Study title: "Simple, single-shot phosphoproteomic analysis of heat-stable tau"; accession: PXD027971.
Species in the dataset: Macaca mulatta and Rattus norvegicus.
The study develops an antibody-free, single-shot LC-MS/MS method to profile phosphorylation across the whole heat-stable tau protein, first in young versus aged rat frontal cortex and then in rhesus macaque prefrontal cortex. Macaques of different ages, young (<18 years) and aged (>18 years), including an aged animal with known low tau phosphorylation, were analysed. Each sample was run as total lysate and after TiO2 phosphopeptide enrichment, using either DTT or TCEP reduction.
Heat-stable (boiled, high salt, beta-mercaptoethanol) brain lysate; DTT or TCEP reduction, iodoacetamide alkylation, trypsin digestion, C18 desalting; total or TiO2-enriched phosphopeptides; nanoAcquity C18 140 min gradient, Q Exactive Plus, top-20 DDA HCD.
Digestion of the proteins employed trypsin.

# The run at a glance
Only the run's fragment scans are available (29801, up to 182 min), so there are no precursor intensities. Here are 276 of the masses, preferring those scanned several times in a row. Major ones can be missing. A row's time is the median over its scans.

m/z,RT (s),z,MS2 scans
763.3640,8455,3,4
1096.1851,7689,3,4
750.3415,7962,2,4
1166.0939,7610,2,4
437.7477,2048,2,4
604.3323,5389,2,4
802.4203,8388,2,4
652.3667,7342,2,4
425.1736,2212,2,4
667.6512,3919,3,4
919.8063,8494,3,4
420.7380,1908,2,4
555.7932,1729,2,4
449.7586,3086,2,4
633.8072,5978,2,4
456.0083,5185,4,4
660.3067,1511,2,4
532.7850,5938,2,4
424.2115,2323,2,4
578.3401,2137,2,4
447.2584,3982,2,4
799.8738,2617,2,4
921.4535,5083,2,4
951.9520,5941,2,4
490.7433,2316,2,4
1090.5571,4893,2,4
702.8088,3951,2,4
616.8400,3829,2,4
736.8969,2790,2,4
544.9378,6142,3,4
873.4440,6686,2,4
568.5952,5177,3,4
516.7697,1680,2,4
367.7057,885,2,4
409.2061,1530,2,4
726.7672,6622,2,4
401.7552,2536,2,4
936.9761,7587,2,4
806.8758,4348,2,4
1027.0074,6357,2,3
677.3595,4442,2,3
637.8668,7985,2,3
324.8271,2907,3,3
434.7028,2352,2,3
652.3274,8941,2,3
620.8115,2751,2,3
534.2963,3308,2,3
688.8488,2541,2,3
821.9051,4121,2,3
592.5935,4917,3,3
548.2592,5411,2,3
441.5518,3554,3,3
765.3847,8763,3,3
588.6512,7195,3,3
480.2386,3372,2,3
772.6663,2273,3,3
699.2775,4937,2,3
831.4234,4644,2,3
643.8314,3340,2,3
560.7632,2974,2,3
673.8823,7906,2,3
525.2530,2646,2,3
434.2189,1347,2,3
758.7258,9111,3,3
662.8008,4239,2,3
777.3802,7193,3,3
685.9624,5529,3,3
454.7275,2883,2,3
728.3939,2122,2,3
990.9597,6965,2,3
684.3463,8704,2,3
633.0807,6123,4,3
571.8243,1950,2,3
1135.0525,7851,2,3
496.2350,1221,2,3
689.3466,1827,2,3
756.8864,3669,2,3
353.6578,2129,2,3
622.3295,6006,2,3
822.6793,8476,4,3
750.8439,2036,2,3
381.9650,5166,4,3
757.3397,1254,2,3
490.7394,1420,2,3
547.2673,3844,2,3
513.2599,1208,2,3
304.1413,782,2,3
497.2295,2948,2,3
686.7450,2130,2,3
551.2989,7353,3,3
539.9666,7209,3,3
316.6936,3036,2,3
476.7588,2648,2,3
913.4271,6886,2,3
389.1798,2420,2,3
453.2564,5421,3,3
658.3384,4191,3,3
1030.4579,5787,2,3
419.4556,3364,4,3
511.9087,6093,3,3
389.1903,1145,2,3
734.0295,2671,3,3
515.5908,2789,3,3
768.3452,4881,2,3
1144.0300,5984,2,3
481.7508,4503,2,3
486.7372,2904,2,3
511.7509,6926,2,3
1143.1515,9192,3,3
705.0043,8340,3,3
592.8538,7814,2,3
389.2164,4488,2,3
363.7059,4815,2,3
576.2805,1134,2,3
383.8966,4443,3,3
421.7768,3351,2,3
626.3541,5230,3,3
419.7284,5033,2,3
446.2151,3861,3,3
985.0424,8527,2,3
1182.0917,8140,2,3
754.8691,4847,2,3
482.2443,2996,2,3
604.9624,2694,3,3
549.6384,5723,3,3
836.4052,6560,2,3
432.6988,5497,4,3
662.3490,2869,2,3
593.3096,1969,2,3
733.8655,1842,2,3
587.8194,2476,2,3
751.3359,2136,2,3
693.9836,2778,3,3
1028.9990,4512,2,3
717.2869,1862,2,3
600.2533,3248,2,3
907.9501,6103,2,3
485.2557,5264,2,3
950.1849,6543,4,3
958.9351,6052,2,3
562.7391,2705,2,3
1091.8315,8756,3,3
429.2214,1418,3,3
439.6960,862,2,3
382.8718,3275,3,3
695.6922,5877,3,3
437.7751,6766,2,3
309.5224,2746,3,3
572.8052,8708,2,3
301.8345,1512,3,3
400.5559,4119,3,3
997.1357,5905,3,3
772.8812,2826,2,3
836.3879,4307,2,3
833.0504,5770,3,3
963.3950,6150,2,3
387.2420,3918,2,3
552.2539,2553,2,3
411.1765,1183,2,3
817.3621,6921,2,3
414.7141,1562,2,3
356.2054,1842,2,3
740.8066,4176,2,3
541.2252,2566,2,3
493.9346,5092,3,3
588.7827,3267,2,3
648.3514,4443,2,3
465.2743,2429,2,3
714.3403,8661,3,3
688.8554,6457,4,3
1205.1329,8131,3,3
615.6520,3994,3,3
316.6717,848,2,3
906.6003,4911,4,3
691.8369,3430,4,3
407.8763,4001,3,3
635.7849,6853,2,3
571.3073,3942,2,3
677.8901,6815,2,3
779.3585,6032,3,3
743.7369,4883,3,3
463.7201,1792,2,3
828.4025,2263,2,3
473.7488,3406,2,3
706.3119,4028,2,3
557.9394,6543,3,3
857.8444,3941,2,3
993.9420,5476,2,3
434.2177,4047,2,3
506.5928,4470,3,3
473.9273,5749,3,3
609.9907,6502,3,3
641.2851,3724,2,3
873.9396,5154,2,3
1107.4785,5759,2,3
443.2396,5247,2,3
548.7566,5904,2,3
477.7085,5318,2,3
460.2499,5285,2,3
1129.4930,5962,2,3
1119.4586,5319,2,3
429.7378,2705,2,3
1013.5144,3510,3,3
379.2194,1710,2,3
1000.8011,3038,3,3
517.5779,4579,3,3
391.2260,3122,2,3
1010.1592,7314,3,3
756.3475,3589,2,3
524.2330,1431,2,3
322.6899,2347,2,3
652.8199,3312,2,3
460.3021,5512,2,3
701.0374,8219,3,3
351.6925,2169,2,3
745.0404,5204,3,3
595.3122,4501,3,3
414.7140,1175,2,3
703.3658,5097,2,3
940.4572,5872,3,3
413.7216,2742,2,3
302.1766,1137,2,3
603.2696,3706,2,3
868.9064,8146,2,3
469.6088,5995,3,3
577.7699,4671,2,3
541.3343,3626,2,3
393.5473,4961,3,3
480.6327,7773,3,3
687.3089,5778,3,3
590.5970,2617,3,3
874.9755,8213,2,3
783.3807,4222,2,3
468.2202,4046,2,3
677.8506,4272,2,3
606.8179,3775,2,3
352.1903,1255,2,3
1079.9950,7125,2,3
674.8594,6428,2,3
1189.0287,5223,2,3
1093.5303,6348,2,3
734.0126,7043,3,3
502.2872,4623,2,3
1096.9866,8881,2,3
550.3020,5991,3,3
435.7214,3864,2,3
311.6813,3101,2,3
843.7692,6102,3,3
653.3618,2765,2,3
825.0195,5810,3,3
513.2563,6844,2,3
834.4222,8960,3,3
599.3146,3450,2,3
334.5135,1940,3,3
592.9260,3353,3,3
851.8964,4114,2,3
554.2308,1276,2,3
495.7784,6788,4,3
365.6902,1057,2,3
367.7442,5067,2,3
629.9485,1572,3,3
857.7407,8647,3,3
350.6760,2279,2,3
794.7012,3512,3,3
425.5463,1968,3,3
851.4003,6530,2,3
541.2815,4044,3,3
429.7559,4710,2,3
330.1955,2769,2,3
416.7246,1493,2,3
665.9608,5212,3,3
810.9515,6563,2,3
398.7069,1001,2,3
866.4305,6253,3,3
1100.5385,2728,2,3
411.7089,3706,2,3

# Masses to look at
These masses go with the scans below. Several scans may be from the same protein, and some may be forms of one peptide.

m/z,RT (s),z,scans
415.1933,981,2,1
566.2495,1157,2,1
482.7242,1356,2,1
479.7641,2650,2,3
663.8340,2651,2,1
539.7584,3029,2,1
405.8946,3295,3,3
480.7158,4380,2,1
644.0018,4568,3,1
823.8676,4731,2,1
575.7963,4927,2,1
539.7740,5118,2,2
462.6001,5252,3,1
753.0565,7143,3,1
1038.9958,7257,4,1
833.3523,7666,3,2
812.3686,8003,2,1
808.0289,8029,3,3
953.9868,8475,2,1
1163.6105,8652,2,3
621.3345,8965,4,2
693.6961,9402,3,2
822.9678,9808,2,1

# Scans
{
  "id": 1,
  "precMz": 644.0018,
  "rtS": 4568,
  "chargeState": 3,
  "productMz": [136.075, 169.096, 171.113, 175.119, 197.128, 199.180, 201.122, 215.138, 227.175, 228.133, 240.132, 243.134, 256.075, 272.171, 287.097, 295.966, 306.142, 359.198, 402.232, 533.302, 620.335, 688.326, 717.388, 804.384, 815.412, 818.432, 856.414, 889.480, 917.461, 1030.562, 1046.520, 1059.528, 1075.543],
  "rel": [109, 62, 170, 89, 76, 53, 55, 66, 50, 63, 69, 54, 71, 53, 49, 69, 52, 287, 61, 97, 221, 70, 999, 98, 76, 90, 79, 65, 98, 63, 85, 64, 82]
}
ID: LGAPAATTTAADATPSGSLTR [very likely, 90%]
Protein: Coronin (CORO1B, F7CKJ2)
Ions assigned: 169.096 [internal AP], 171.113 [b2], 175.119 [y1], 197.128 [internal LT-H2O], 201.122 [internal SL], 215.138 [internal LT], 240.132 [internal APA], 359.198 [y7^2+], 533.302 [y5], 620.335 [y6], 717.388 [y7], 818.432 [y8], 889.480 [y9], 1075.543 [y11]

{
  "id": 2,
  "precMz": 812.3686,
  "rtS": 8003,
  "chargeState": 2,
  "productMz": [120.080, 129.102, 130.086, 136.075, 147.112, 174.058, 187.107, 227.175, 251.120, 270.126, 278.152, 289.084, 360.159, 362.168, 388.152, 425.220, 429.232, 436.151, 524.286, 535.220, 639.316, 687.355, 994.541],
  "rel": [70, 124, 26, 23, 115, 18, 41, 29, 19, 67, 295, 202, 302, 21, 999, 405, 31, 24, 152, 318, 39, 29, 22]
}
ID: unassigned

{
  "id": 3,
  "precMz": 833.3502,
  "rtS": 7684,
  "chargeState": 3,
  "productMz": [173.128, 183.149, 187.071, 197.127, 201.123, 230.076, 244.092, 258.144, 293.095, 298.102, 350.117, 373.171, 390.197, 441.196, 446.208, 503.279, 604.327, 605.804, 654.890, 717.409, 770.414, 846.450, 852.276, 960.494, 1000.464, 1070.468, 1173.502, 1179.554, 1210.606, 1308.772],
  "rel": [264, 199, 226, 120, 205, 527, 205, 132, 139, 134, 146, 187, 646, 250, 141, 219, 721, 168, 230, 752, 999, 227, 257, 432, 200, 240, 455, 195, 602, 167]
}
ID: DNMDDNFLEGEEENELTLNEK [very likely, 90%]
Protein: Secretogranin-1 (CHGB, A0A5F8A667)
Ions assigned: 187.071 [internal EG], 230.076 [b2], 244.092 [internal EN], 258.144 [y2-H2O], 373.171 [y3-NH3], 390.197 [y3], 503.279 [y4], 604.327 [y5], 717.409 [y6], 846.450 [y7], 852.276 [b7], 960.494 [y8]

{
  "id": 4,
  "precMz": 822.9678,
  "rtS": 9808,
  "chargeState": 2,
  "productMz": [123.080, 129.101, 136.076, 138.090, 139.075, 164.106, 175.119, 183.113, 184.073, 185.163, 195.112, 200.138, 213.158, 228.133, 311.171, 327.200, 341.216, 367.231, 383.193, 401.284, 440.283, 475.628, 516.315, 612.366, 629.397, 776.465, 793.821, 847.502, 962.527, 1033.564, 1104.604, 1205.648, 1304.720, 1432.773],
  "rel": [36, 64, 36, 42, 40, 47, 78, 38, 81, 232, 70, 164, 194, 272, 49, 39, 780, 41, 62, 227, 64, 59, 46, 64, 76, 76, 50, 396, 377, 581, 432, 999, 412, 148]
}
ID: IVQVTAADAFLDLIR [near certain, 99%]
Protein: Amino acid transporter (EGK_16431, A0A8J8YC68)
Ions assigned: 175.119 [y1], 185.163 [a2], 200.138 [internal VQ-CO], 213.158 [b2], 228.133 [internal VQ], 327.200 [internal VQV], 341.216 [b3], 401.284 [y3], 440.283 [b4], 516.315 [y4], 612.366 [b6], 629.397 [y5], 776.465 [y6], 847.502 [y7], 962.527 [y8], 1033.564 [y9], 1104.604 [y10], 1205.648 [y11], 1304.720 [y12], 1432.773 [y13]

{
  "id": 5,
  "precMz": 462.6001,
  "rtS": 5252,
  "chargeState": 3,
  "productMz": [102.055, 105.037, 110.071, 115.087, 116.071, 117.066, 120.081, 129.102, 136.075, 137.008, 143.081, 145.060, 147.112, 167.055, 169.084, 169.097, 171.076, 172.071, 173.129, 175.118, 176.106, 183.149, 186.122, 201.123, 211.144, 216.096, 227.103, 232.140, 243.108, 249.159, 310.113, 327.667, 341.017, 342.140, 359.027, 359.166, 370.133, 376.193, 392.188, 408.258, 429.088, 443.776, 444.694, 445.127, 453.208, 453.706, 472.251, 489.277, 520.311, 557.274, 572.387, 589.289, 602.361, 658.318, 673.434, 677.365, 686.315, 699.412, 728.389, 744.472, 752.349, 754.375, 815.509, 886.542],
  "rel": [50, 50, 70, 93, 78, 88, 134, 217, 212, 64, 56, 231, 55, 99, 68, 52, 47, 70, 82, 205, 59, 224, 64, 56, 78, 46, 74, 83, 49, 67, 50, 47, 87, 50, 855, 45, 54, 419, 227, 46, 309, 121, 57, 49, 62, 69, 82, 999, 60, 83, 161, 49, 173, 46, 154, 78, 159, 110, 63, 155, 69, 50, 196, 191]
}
ID: SGAGNIAAATGLVKR [near certain, 99%]
Protein: Beta-synuclein (EGK_17180, A0A8J8Y699)
Ions assigned: 117.066 [a2], 145.060 [b2], 175.118 [y1], 216.096 [b3], 370.133 [b5-NH3], 408.258 [y8^2+], 443.776 [y9^2+], 572.387 [y5], 673.434 [y6], 744.472 [y7], 815.509 [y8], 886.542 [y9]

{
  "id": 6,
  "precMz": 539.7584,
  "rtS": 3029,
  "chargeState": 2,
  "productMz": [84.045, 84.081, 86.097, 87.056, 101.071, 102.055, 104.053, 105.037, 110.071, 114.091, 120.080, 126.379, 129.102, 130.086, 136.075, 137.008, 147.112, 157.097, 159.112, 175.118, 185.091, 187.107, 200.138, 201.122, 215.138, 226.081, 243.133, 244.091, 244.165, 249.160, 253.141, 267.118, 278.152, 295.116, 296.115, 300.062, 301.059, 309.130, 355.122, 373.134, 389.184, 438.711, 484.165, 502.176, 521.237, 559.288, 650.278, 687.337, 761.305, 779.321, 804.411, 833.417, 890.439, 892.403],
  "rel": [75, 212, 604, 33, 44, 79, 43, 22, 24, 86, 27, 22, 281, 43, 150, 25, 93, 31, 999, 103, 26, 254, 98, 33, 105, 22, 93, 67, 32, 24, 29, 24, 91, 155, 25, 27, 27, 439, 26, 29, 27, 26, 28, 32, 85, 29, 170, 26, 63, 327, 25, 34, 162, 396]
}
ID: SVIEENEMK [near certain, 99%]
Protein: Amino acid transporter (EGK_16431, A0A8J8YC68)
Ions assigned: 84.045 [imm(E-H2O)], 84.081 [imm(K-NH3)], 86.097 [imm(L/I)], 87.056 [imm(N)], 102.055 [imm(E)], 104.053 [imm(M)], 129.102 [y1-H2O], 130.086 [y1-NH3], 147.112 [y1], 159.112 [a2], 187.107 [b2], 215.138 [internal IE-CO], 226.081 [internal EN-H2O], 243.133 [internal IE], 244.091 [internal EN], 278.152 [y2], 355.122 [internal EEN-H2O], 373.134 [internal EEN], 389.184 [y3-H2O], 502.176 [internal EENE], 521.237 [y4], 650.278 [y5], 761.305 [y6-H2O], 779.321 [y6], 892.403 [y7]

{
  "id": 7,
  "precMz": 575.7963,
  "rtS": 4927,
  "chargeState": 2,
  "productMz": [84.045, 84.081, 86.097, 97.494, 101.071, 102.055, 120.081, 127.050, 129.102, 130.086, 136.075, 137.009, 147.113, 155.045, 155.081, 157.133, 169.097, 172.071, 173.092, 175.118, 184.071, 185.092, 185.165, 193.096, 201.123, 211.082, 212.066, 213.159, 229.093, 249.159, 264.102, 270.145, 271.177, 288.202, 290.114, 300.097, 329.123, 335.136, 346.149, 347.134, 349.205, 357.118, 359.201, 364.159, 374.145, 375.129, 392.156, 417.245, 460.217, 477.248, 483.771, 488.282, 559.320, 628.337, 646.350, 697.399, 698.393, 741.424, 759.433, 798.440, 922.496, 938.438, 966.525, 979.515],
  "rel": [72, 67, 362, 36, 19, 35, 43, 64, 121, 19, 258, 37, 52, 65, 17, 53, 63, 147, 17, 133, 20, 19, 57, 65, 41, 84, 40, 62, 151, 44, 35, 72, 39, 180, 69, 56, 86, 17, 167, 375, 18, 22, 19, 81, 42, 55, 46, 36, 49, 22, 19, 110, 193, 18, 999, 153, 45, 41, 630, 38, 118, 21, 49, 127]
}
ID: none found

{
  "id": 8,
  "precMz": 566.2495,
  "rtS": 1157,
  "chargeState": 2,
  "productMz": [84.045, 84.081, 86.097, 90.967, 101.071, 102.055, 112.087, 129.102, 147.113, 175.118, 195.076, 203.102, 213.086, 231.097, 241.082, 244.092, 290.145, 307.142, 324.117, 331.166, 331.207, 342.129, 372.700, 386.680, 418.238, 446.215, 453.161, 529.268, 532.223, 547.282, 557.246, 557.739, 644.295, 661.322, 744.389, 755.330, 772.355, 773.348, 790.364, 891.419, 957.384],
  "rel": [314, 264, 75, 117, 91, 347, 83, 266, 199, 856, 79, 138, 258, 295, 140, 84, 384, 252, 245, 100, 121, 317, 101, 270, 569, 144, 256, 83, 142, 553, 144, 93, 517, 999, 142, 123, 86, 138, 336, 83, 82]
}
ID: (-17.03)-QETENEKDR [near certain, 99%]
Protein: Secretogranin-1 (CHGB, A0A5F8A667)
Ions assigned: 84.045 [a1], 84.081 [imm(K-NH3)], 101.071 [imm(Q)], 102.055 [imm(E)], 112.087 [imm(R-NH3)], 175.118 [y1], 203.102 [internal ET-CO], 213.086 [a2], 231.097 [internal ET], 241.082 [b2], 244.092 [internal EN], 290.145 [y2], 324.117 [b3-H2O], 331.166 [y5^2+], 342.129 [b3], 386.680 [y6-H2O^2+], 418.238 [y3], 446.215 [y7^2+], 453.161 [b4-H2O], 529.268 [y4-H2O], 547.282 [y4], 557.246 [parent-H2O^2+], 557.739 [parent-NH3^2+], 644.295 [y5-NH3], 661.322 [y5], 772.355 [y6-H2O], 773.348 [y6-NH3], 790.364 [y6], 891.419 [y7], 957.384 [b8]

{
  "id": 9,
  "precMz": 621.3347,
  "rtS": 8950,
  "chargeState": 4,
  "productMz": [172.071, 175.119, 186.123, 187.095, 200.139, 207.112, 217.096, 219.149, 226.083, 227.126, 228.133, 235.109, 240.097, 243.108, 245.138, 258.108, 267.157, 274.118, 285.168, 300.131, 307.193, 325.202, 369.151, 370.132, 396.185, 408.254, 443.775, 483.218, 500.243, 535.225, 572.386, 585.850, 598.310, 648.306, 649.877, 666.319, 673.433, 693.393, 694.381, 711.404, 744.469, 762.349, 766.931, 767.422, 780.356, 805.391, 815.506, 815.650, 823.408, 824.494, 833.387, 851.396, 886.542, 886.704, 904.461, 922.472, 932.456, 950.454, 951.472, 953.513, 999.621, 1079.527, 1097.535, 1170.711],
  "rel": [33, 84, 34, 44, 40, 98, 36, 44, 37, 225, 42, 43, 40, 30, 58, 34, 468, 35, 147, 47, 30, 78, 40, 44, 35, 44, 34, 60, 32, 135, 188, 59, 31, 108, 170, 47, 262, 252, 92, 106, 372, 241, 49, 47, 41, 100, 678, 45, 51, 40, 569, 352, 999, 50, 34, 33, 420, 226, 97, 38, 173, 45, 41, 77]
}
Against scan 5, this peptide measures about 1096.53 Da heavier. The peaks in common include scan 5's y1, y5, y6, y7, y8, y8^2+, y9 and y9^2+.
ID: EQASHLGGAVFSGAGNIAAATGLVKR [near certain, 99%]
Protein: Beta-synuclein (EGK_17180, A0A8J8Y699)
Ions assigned: 172.071 [internal GN], 175.119 [y1], 200.139 [internal NI-CO], 207.112 [internal FS-CO], 217.096 [internal FS-H2O], 228.133 [internal NI], 235.109 [internal FS], 240.097 [b2-H2O], 243.108 [internal AGN], 258.108 [b2], 300.131 [internal GAGN], 408.254 [y8^2+], 443.775 [y9^2+], 535.225 [b5-H2O], 572.386 [y5], 585.850 [y12^2+], 648.306 [b6-H2O], 649.877 [y14^2+], 666.319 [b6], 673.433 [y6], 693.393 [y15^2+], 744.469 [y7], 762.349 [b8-H2O], 766.931 [y16^2+], 780.356 [b8], 815.506 [y8], 833.387 [b9-H2O], 851.396 [b9], 886.542 [y9], 922.472 [a10], 932.456 [b10-H2O], 950.454 [b10], 999.621 [y10], 1079.527 [b11-H2O], 1097.535 [b11]

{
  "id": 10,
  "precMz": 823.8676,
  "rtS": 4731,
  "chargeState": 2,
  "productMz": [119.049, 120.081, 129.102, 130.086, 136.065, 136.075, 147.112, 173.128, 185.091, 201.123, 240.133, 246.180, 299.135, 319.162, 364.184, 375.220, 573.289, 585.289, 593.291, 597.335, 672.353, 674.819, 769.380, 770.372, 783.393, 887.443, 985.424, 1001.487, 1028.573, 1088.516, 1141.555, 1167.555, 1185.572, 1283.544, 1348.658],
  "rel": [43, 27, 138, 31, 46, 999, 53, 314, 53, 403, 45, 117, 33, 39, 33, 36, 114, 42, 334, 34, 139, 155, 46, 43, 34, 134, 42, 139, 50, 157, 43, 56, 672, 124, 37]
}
ID: SLYPSNSQVS(+79.97)EEVK [near certain, 99%]
Protein: Secretogranin-1 (CHGB, A0A5F8A667)
Ions assigned: 129.102 [y1-H2O], 130.086 [y1-NH3], 136.075 [imm(Y)], 147.112 [y1], 173.128 [a2], 185.091 [internal PS], 201.123 [b2], 246.180 [y2], 299.135 [internal PSN], 364.184 [b3], 375.220 [y3], 573.289 [y5-H3PO4], 593.291 [y11-H3PO4^2+], 672.353 [y6-H3PO4], 674.819 [y12-H3PO4^2+], 887.443 [y8-H3PO4], 985.424 [y8], 1001.487 [y9-H3PO4], 1088.516 [y10-H3PO4], 1185.572 [y11-H3PO4], 1283.544 [y11]

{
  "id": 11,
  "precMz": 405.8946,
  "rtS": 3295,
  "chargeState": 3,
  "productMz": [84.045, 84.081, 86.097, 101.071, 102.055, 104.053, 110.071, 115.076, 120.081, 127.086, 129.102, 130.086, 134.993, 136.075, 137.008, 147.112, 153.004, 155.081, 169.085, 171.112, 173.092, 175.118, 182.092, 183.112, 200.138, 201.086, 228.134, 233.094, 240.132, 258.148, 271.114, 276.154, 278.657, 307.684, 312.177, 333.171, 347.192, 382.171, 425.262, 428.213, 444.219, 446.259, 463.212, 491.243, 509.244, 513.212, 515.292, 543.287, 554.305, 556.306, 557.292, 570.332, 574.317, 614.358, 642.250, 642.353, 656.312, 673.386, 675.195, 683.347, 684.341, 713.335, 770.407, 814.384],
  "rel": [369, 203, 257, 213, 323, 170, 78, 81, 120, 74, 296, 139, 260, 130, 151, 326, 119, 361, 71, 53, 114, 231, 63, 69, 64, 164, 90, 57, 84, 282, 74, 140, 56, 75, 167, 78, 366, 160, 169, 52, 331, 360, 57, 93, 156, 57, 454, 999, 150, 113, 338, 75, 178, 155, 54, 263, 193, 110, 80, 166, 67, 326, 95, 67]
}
ID: TREGVVQVAEK [near certain, 99%]
Protein: a variant or close relative of Beta-synuclein (EGK_17180, A0A8J8Y699)
Ions assigned: 84.045 [imm(E-H2O)], 84.081 [imm(K-NH3)], 101.071 [imm(Q)], 102.055 [imm(E)], 129.102 [y1-H2O], 130.086 [y1-NH3], 147.112 [y1], 276.154 [y2], 278.657 [y5-H2O^2+], 347.192 [y3], 428.213 [internal QVAE], 444.219 [b4], 446.259 [y4], 515.292 [a5], 543.287 [b5], 556.306 [y5-H2O], 557.292 [y5-NH3], 574.317 [y5], 614.358 [a6], 642.353 [b6], 673.386 [y6], 770.407 [b7]

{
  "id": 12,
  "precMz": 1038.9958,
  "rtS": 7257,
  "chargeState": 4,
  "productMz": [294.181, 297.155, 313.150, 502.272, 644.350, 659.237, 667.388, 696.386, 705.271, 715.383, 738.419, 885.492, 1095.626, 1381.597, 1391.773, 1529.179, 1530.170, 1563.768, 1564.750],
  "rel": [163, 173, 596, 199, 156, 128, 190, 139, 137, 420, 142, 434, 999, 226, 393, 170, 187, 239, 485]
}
ID: unidentified

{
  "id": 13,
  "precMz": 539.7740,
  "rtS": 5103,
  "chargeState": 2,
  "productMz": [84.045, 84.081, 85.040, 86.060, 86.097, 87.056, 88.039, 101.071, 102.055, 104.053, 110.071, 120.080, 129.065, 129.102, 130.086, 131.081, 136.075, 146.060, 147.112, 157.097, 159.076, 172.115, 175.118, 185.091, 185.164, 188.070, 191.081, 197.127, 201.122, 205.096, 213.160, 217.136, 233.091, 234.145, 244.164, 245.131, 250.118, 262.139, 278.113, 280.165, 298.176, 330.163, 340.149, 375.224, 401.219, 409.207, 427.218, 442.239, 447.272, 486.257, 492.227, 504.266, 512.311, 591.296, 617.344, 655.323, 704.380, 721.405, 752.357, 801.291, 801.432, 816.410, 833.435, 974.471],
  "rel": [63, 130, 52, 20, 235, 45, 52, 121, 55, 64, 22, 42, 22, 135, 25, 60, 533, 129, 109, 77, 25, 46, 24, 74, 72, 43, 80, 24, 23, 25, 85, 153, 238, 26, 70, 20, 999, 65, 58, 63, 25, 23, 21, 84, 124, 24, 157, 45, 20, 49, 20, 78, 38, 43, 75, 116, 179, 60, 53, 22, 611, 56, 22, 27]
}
ID: NYPSLELDK [near certain, 99%]
Protein: Secretogranin-1 (CHGB, A0A5F8A667)
Ions assigned: 84.045 [imm(E-H2O)], 84.081 [imm(K-NH3)], 86.097 [imm(L/I)], 87.056 [a1], 88.039 [imm(D)], 102.055 [imm(E)], 129.102 [y1-H2O], 130.086 [y1-NH3], 136.075 [imm(Y)], 147.112 [y1], 157.097 [internal PS-CO], 185.091 [internal PS], 201.122 [internal SL], 250.118 [a2], 262.139 [y2], 278.113 [b2], 280.165 [internal PSL-H2O], 298.176 [internal PSL], 330.163 [internal SLE], 375.224 [y3], 401.219 [y7^2+], 427.218 [internal PSLE], 486.257 [y4-H2O], 504.266 [y4], 617.344 [y5], 655.323 [internal PSLELD], 704.380 [y6], 801.432 [y7]

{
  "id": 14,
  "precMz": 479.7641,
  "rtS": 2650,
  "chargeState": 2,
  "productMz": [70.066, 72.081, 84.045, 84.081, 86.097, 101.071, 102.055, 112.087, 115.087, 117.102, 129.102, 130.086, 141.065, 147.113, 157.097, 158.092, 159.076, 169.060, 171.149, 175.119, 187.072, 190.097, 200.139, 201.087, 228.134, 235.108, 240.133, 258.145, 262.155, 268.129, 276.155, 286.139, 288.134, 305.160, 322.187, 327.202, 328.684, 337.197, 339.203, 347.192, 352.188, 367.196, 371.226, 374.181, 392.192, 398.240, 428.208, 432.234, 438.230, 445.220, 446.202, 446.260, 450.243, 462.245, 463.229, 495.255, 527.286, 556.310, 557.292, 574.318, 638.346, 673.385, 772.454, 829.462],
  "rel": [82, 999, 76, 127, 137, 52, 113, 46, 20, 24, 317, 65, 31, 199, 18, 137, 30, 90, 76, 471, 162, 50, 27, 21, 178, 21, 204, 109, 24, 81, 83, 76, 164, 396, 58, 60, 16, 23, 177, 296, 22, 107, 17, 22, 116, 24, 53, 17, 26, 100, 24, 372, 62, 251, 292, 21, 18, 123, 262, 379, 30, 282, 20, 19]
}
Against scan 11, this peptide measures about 257.15 Da lighter. Recurring here: that scan's y1, y2, y3, y4, y5 and y6. Moved by the same mass: that scan's b4 to 187.072 (b2 here), b5 to 286.139 (b3 here).
ID: EGVVQVAEK [near certain, 99%]
Protein: a variant or close relative of Beta-synuclein (EGK_17180, A0A8J8Y699)
Ions assigned: 72.081 [imm(V)], 84.045 [imm(E-H2O)], 84.081 [imm(K-NH3)], 101.071 [imm(Q)], 102.055 [a1], 129.102 [y1-H2O], 130.086 [y1-NH3], 147.113 [y1], 157.097 [internal GV], 159.076 [a2], 169.060 [b2-H2O], 187.072 [b2], 200.139 [internal VQ-CO], 201.087 [internal AE], 228.134 [internal VQ], 258.145 [a3], 268.129 [b3-H2O], 276.155 [y2], 286.139 [b3], 327.202 [internal VVQ], 328.684 [y6-NH3^2+], 337.197 [y6^2+], 347.192 [y3], 367.196 [b4-H2O], 398.240 [internal VQVA], 446.260 [y4], 495.255 [b5-H2O], 556.310 [y5-H2O], 557.292 [y5-NH3], 574.318 [y5], 673.385 [y6], 772.454 [y7]

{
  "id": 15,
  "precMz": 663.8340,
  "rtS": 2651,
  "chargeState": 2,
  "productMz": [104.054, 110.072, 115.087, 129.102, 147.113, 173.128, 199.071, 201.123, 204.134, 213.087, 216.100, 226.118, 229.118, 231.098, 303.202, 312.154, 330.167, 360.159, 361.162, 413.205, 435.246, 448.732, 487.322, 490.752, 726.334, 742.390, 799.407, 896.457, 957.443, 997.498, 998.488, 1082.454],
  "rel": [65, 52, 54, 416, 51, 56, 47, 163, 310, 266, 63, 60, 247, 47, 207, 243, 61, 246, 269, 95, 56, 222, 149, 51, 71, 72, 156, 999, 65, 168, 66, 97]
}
ID: ETVTPGPNVQER [very likely, 90%]
Protein: Palmdelphin (PALMD, I0FSV7)
Ions assigned: 173.128 [internal TV-CO], 201.123 [internal TV], 213.087 [b2-H2O], 231.098 [b2], 312.154 [b3-H2O], 330.167 [b3], 413.205 [b4-H2O], 448.732 [y8^2+], 490.752 [y9-NH3^2+], 742.390 [y6], 799.407 [y7], 896.457 [y8], 997.498 [y9]

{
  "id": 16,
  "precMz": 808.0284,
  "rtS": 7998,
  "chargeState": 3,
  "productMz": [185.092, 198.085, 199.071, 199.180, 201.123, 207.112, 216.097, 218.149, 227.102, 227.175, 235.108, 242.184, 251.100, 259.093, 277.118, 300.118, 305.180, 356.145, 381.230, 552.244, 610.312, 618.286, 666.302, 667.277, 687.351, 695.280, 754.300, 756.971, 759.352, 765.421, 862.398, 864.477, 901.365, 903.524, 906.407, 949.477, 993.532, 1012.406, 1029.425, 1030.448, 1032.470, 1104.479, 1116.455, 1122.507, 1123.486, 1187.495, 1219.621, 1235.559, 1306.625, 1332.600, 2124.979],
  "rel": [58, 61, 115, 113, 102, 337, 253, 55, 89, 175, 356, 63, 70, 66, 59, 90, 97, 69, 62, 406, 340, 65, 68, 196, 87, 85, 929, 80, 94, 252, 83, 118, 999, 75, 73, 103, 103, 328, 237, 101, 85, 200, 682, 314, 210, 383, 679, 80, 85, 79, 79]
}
ID: IKSGEEDFESLASQFSDC(+57.02)SSAK [near certain, 99%]
Protein: Peptidyl-prolyl cis-trans isomerase (PIN1, I2CYP4)
Ions assigned: 198.085 [internal SQ-H2O], 201.123 [y2-NH3], 207.112 [internal FS-CO], 216.097 [internal SQ], 218.149 [y2], 235.108 [internal FS], 242.184 [b2], 259.093 [internal EE], 277.118 [internal FE], 305.180 [y3], 552.244 [y5], 618.286 [b11^2+], 667.277 [y6], 754.300 [y7], 759.352 [b7], 901.365 [y8], 906.407 [b8], 1012.406 [y9-NH3], 1029.425 [y9], 1104.479 [b10-H2O], 1116.455 [y10], 1122.507 [b10], 1187.495 [y11], 1235.559 [b11], 1306.625 [b12]

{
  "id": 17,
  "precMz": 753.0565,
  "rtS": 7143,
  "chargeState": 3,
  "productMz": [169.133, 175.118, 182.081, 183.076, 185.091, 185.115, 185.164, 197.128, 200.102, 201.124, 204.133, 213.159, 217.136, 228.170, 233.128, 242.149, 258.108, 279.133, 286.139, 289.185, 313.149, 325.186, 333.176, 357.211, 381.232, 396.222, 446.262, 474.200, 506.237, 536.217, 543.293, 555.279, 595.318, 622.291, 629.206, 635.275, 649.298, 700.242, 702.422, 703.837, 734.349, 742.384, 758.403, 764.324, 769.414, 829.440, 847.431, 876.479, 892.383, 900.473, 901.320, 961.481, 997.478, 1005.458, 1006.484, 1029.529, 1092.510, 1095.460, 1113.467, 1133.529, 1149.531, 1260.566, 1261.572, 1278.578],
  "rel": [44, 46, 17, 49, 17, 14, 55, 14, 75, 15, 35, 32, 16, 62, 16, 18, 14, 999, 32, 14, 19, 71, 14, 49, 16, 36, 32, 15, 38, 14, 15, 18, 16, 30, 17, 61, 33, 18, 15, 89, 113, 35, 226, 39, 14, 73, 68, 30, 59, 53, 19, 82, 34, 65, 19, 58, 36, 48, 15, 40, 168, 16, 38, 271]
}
ID: AQPVQAFGSTLQEAAPSQLEGK [near certain, 99%]
Protein: Uncharacterized protein C1orf198 isoform 1 (C1orf198, H9F4N1)
Ions assigned: 183.076 [b2-NH3], 200.102 [b2], 204.133 [y2], 333.176 [y3], 396.222 [b4], 446.262 [y4], 595.318 [b6], 742.384 [b7], 758.403 [y7], 829.440 [y8], 900.473 [y9], 1029.529 [y10]
Another precursor seems to contribute: VKEGMNIVEAMER (2+, m/z 753.38): 175.118 [y1], 228.170 [b2], 357.211 [b3], 506.237 [y4], 635.275 [y5], 734.349 [y6], 847.431 [y7], 1092.510 [y9], 1149.531 [y10], 1278.578 [y11]

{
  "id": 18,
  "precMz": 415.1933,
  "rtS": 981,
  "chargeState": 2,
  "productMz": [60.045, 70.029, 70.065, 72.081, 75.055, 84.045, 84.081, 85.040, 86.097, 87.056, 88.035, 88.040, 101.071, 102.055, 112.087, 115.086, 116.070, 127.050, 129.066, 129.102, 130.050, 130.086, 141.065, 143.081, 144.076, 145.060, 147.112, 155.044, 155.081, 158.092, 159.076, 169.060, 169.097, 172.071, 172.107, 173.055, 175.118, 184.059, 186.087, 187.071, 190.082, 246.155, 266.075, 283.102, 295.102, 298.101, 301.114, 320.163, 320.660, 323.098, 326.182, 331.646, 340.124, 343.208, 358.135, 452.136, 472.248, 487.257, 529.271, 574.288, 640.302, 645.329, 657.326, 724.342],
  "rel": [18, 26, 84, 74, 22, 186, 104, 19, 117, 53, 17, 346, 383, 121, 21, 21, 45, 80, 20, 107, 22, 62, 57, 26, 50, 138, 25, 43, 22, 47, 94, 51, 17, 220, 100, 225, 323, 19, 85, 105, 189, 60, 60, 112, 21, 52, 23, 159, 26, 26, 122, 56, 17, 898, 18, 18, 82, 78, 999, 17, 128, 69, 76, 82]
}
ID: N(+0.98)GQGEPAR [near certain, 99%]
Protein: Peptidyl-prolyl cis-trans isomerase (PIN1, I2CYP4)
Ions assigned: 70.065 [imm(P)], 84.045 [imm(E-H2O)], 88.040 [a1], 101.071 [imm(Q)], 102.055 [imm(E)], 112.087 [imm(R-NH3)], 145.060 [a2], 155.044 [b2-H2O], 158.092 [y1-NH3], 159.076 [internal GE-CO], 169.060 [internal GE-H2O], 169.097 [internal PA], 173.055 [b2], 175.118 [y1], 186.087 [internal GQ], 187.071 [internal GE], 246.155 [y2], 283.102 [b3-H2O], 301.114 [b3], 320.163 [y6-H2O^2+], 326.182 [y3-NH3], 340.124 [b4-H2O], 343.208 [y3], 358.135 [b4], 472.248 [y4], 529.271 [y5], 640.302 [y6-NH3], 657.326 [y6]

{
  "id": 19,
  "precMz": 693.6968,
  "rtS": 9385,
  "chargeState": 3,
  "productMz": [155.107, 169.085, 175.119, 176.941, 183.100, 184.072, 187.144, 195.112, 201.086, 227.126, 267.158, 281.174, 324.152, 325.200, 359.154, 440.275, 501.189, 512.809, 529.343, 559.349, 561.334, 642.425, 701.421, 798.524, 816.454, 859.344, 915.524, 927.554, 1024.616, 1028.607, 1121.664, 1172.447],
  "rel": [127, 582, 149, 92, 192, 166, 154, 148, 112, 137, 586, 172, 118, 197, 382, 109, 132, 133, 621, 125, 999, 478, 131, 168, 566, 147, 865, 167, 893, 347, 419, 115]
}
ID: AADQDVGSDVPPEGVLGALLR [very likely, 90%]
Protein: Proprotein convertase subtilisin/kexin type 1 inhibitor (PCSK1N, F7G8B6)
Ions assigned: 175.119 [y1], 195.112 [internal PP], 324.152 [internal PPE], 359.154 [internal DVGS], 501.189 [b5], 512.809 [y10^2+], 529.343 [y5], 561.334 [y11^2+], 642.425 [y6], 798.524 [y8], 859.344 [b9], 927.554 [y9], 1024.616 [y10], 1121.664 [y11]

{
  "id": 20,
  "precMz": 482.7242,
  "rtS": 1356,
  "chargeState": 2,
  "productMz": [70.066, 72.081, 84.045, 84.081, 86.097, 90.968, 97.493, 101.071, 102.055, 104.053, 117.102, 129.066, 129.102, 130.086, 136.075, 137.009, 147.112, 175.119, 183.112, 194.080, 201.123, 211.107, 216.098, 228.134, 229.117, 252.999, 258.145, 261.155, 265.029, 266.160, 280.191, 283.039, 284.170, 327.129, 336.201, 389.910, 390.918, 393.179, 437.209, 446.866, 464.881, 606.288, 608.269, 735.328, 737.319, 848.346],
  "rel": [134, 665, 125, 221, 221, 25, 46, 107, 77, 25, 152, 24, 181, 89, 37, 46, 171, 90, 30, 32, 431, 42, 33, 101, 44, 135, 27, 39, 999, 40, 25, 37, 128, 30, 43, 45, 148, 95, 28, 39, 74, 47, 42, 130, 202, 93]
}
ID: VQESQMDK [very likely, 95%]
Protein: Secretogranin-1 (CHGB, A0A5F8A667)
Ions assigned: 72.081 [imm(V)], 84.045 [imm(E-H2O)], 84.081 [imm(K-NH3)], 101.071 [imm(Q)], 102.055 [imm(E)], 104.053 [imm(M)], 129.102 [y1-H2O], 130.086 [y1-NH3], 147.112 [y1], 211.107 [b2-NH3], 228.134 [b2], 393.179 [y3], 608.269 [y5], 848.346 [y7-NH3]

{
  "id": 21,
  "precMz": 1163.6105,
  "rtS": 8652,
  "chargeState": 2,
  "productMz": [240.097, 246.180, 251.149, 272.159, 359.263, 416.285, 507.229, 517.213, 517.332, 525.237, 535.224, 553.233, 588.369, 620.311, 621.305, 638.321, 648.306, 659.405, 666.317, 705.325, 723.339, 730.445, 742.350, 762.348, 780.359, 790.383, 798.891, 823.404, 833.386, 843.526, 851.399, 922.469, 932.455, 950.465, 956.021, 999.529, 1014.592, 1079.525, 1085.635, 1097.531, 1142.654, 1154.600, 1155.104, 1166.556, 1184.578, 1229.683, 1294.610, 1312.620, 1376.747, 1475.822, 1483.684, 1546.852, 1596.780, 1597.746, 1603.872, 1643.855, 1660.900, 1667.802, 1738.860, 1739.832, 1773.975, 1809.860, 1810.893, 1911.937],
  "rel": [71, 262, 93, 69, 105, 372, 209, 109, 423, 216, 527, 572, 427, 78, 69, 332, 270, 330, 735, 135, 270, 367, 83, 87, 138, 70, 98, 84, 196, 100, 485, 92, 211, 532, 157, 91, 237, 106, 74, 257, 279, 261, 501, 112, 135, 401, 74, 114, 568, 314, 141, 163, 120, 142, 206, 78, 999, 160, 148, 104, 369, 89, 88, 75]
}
Against scan 9, the neutral mass is about 156.10 Da lighter. Shared peaks include scan 9's b6, b8, b9, b10 and b11. Shifted by that mass: scan 9's y5 to 416.285 (y4 here), y6 to 517.332 (y5 here), y7 to 588.369 (y6 here), y8 to 659.405 (y7 here), y9 to 730.445 (y8 here).
ID: EQASHLGGAVFSGAGNIAAATGLVK [near certain, 99%]
Protein: Beta-synuclein (EGK_17180, A0A8J8Y699)
Ions assigned: 240.097 [b2-H2O], 246.180 [y2], 251.149 [internal HL], 272.159 [internal TGL], 359.263 [y3], 416.285 [y4], 517.332 [y5], 525.237 [a5], 535.224 [b5-H2O], 553.233 [b5], 588.369 [y6], 638.321 [a6], 648.306 [b6-H2O], 659.405 [y7], 666.317 [b6], 705.325 [b7-H2O], 723.339 [b7], 730.445 [y8], 742.350 [b16^2+], 762.348 [b8-H2O], 780.359 [b8], 790.383 [b17-NH3^2+], 798.891 [b17^2+], 823.404 [a9], 833.386 [b9-H2O], 843.526 [y9], 851.399 [b9], 922.469 [a10], 932.455 [b10-H2O], 950.465 [b10], 956.021 [y21^2+], 999.529 [y22^2+], 1014.592 [y11], 1079.525 [b11-H2O], 1085.635 [y12], 1097.531 [b11], 1142.654 [y13], 1154.600 [parent-H2O^2+], 1155.104 [parent-NH3^2+], 1166.556 [b12-H2O], 1184.578 [b12], 1229.683 [y14], 1294.610 [b14-H2O], 1312.620 [b14], 1376.747 [y15], 1475.822 [y16], 1483.684 [b16], 1546.852 [y17], 1596.780 [b17], 1603.872 [y18], 1643.855 [y19-NH3], 1660.900 [y19], 1667.802 [b18], 1738.860 [b19], 1773.975 [y20], 1809.860 [b20]

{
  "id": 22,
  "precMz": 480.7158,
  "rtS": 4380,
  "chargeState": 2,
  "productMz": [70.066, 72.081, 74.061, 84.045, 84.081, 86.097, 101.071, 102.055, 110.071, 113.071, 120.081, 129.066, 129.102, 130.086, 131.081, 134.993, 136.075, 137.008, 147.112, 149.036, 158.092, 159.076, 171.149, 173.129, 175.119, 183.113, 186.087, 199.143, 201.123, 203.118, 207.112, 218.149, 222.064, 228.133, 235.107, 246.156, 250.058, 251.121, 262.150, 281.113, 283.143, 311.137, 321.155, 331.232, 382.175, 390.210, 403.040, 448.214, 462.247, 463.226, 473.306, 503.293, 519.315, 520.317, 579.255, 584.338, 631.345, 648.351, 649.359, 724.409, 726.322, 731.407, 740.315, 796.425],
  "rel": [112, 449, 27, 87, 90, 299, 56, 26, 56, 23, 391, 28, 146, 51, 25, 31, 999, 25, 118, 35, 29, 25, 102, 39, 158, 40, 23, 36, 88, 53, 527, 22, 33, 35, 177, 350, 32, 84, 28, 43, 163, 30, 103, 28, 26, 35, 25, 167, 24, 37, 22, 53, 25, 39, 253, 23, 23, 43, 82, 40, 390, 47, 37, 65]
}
ID: AYFMSDAR [near certain, 99%]
Protein: Secretogranin-1 (CHGB, A0A5F8A667)
Ions assigned: 120.081 [imm(F)], 136.075 [imm(Y)], 158.092 [y1-NH3], 175.119 [y1], 207.112 [a2], 235.107 [b2], 246.156 [y2], 283.143 [internal YF-CO], 311.137 [internal YF], 382.175 [b3], 448.214 [y4], 579.255 [y5], 726.322 [y6]

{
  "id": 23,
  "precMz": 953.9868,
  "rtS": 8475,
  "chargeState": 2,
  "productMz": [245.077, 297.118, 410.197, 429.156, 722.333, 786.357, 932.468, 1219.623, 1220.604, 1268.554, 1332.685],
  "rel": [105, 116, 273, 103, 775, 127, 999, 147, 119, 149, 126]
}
ID: TGESTVLSSIPLPSEDFK [toss-up, 60%]
Protein: Palmdelphin (PALMD, I0FSV7), if the peptide is right
Ions assigned: 245.077 [internal ED], 722.333 [y6], 932.468 [y8], 1219.623 [y11], 1332.685 [y12]

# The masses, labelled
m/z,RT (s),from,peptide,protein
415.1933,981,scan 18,N(+0.98)GQGEPAR,PIN1
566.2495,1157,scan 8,(-17.03)-QETENEKDR,CHGB
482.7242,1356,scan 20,VQESQMDK,CHGB
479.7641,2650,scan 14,EGVVQVAEK,a variant or close relative of Beta-synuclein (A0A8J8Y699)
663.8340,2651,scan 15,ETVTPGPNVQER,PALMD
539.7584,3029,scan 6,SVIEENEMK,Amino acid transporter (A0A8J8YC68)
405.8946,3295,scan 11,TREGVVQVAEK,a variant or close relative of Beta-synuclein (A0A8J8Y699)
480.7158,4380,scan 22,AYFMSDAR,CHGB
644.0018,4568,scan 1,LGAPAATTTAADATPSGSLTR,CORO1B
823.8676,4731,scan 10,SLYPSNSQVS(+79.97)EEVK,CHGB
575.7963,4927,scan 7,unknown,-
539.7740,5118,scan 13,NYPSLELDK,CHGB
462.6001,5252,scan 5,SGAGNIAAATGLVKR,Beta-synuclein (A0A8J8Y699)
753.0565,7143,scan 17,AQPVQAFGSTLQEAAPSQLEGK,C1orf198
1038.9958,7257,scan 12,unknown,-
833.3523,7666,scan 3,DNMDDNFLEGEEENELTLNEK,CHGB
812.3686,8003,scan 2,unknown,-
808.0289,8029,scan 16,IKSGEEDFESLASQFSDC(+57.02)SSAK,PIN1
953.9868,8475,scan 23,TGESTVLSSIPLPSEDFK (uncertain),"PALMD, if the peptide is right"
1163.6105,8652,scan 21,EQASHLGGAVFSGAGNIAAATGLVK,Beta-synuclein (A0A8J8Y699)
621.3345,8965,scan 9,EQASHLGGAVFSGAGNIAAATGLVKR,Beta-synuclein (A0A8J8Y699)
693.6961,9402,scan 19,AADQDVGSDVPPEGVLGALLR,PCSK1N
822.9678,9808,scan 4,IVQVTAADAFLDLIR,Amino acid transporter (A0A8J8YC68)

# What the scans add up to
- Scans 3, 8, 10, 13, 20 and 22: 6 peptides of Secretogranin-1 (CHGB, A0A5F8A667). These scans cover residues 193-206, 441-449, 481-488, 501-508, 593-613 and 687-695 of its 730 residues.
- Scans 4 and 6: 2 peptides of Amino acid transporter (EGK_16431, A0A8J8YC68). These scans cover residues 161-175 and 512-520 of its 542 residues.
- Scans 5, 9, 11, 14 and 21: 5 peptides of Beta-synuclein (EGK_17180, A0A8J8Y699) or of its close relatives.
- Scans 16 and 18: 2 peptides of Peptidyl-prolyl cis-trans isomerase (PIN1, I2CYP4). These scans cover residues 47-54 and 96-117 of its 163 residues.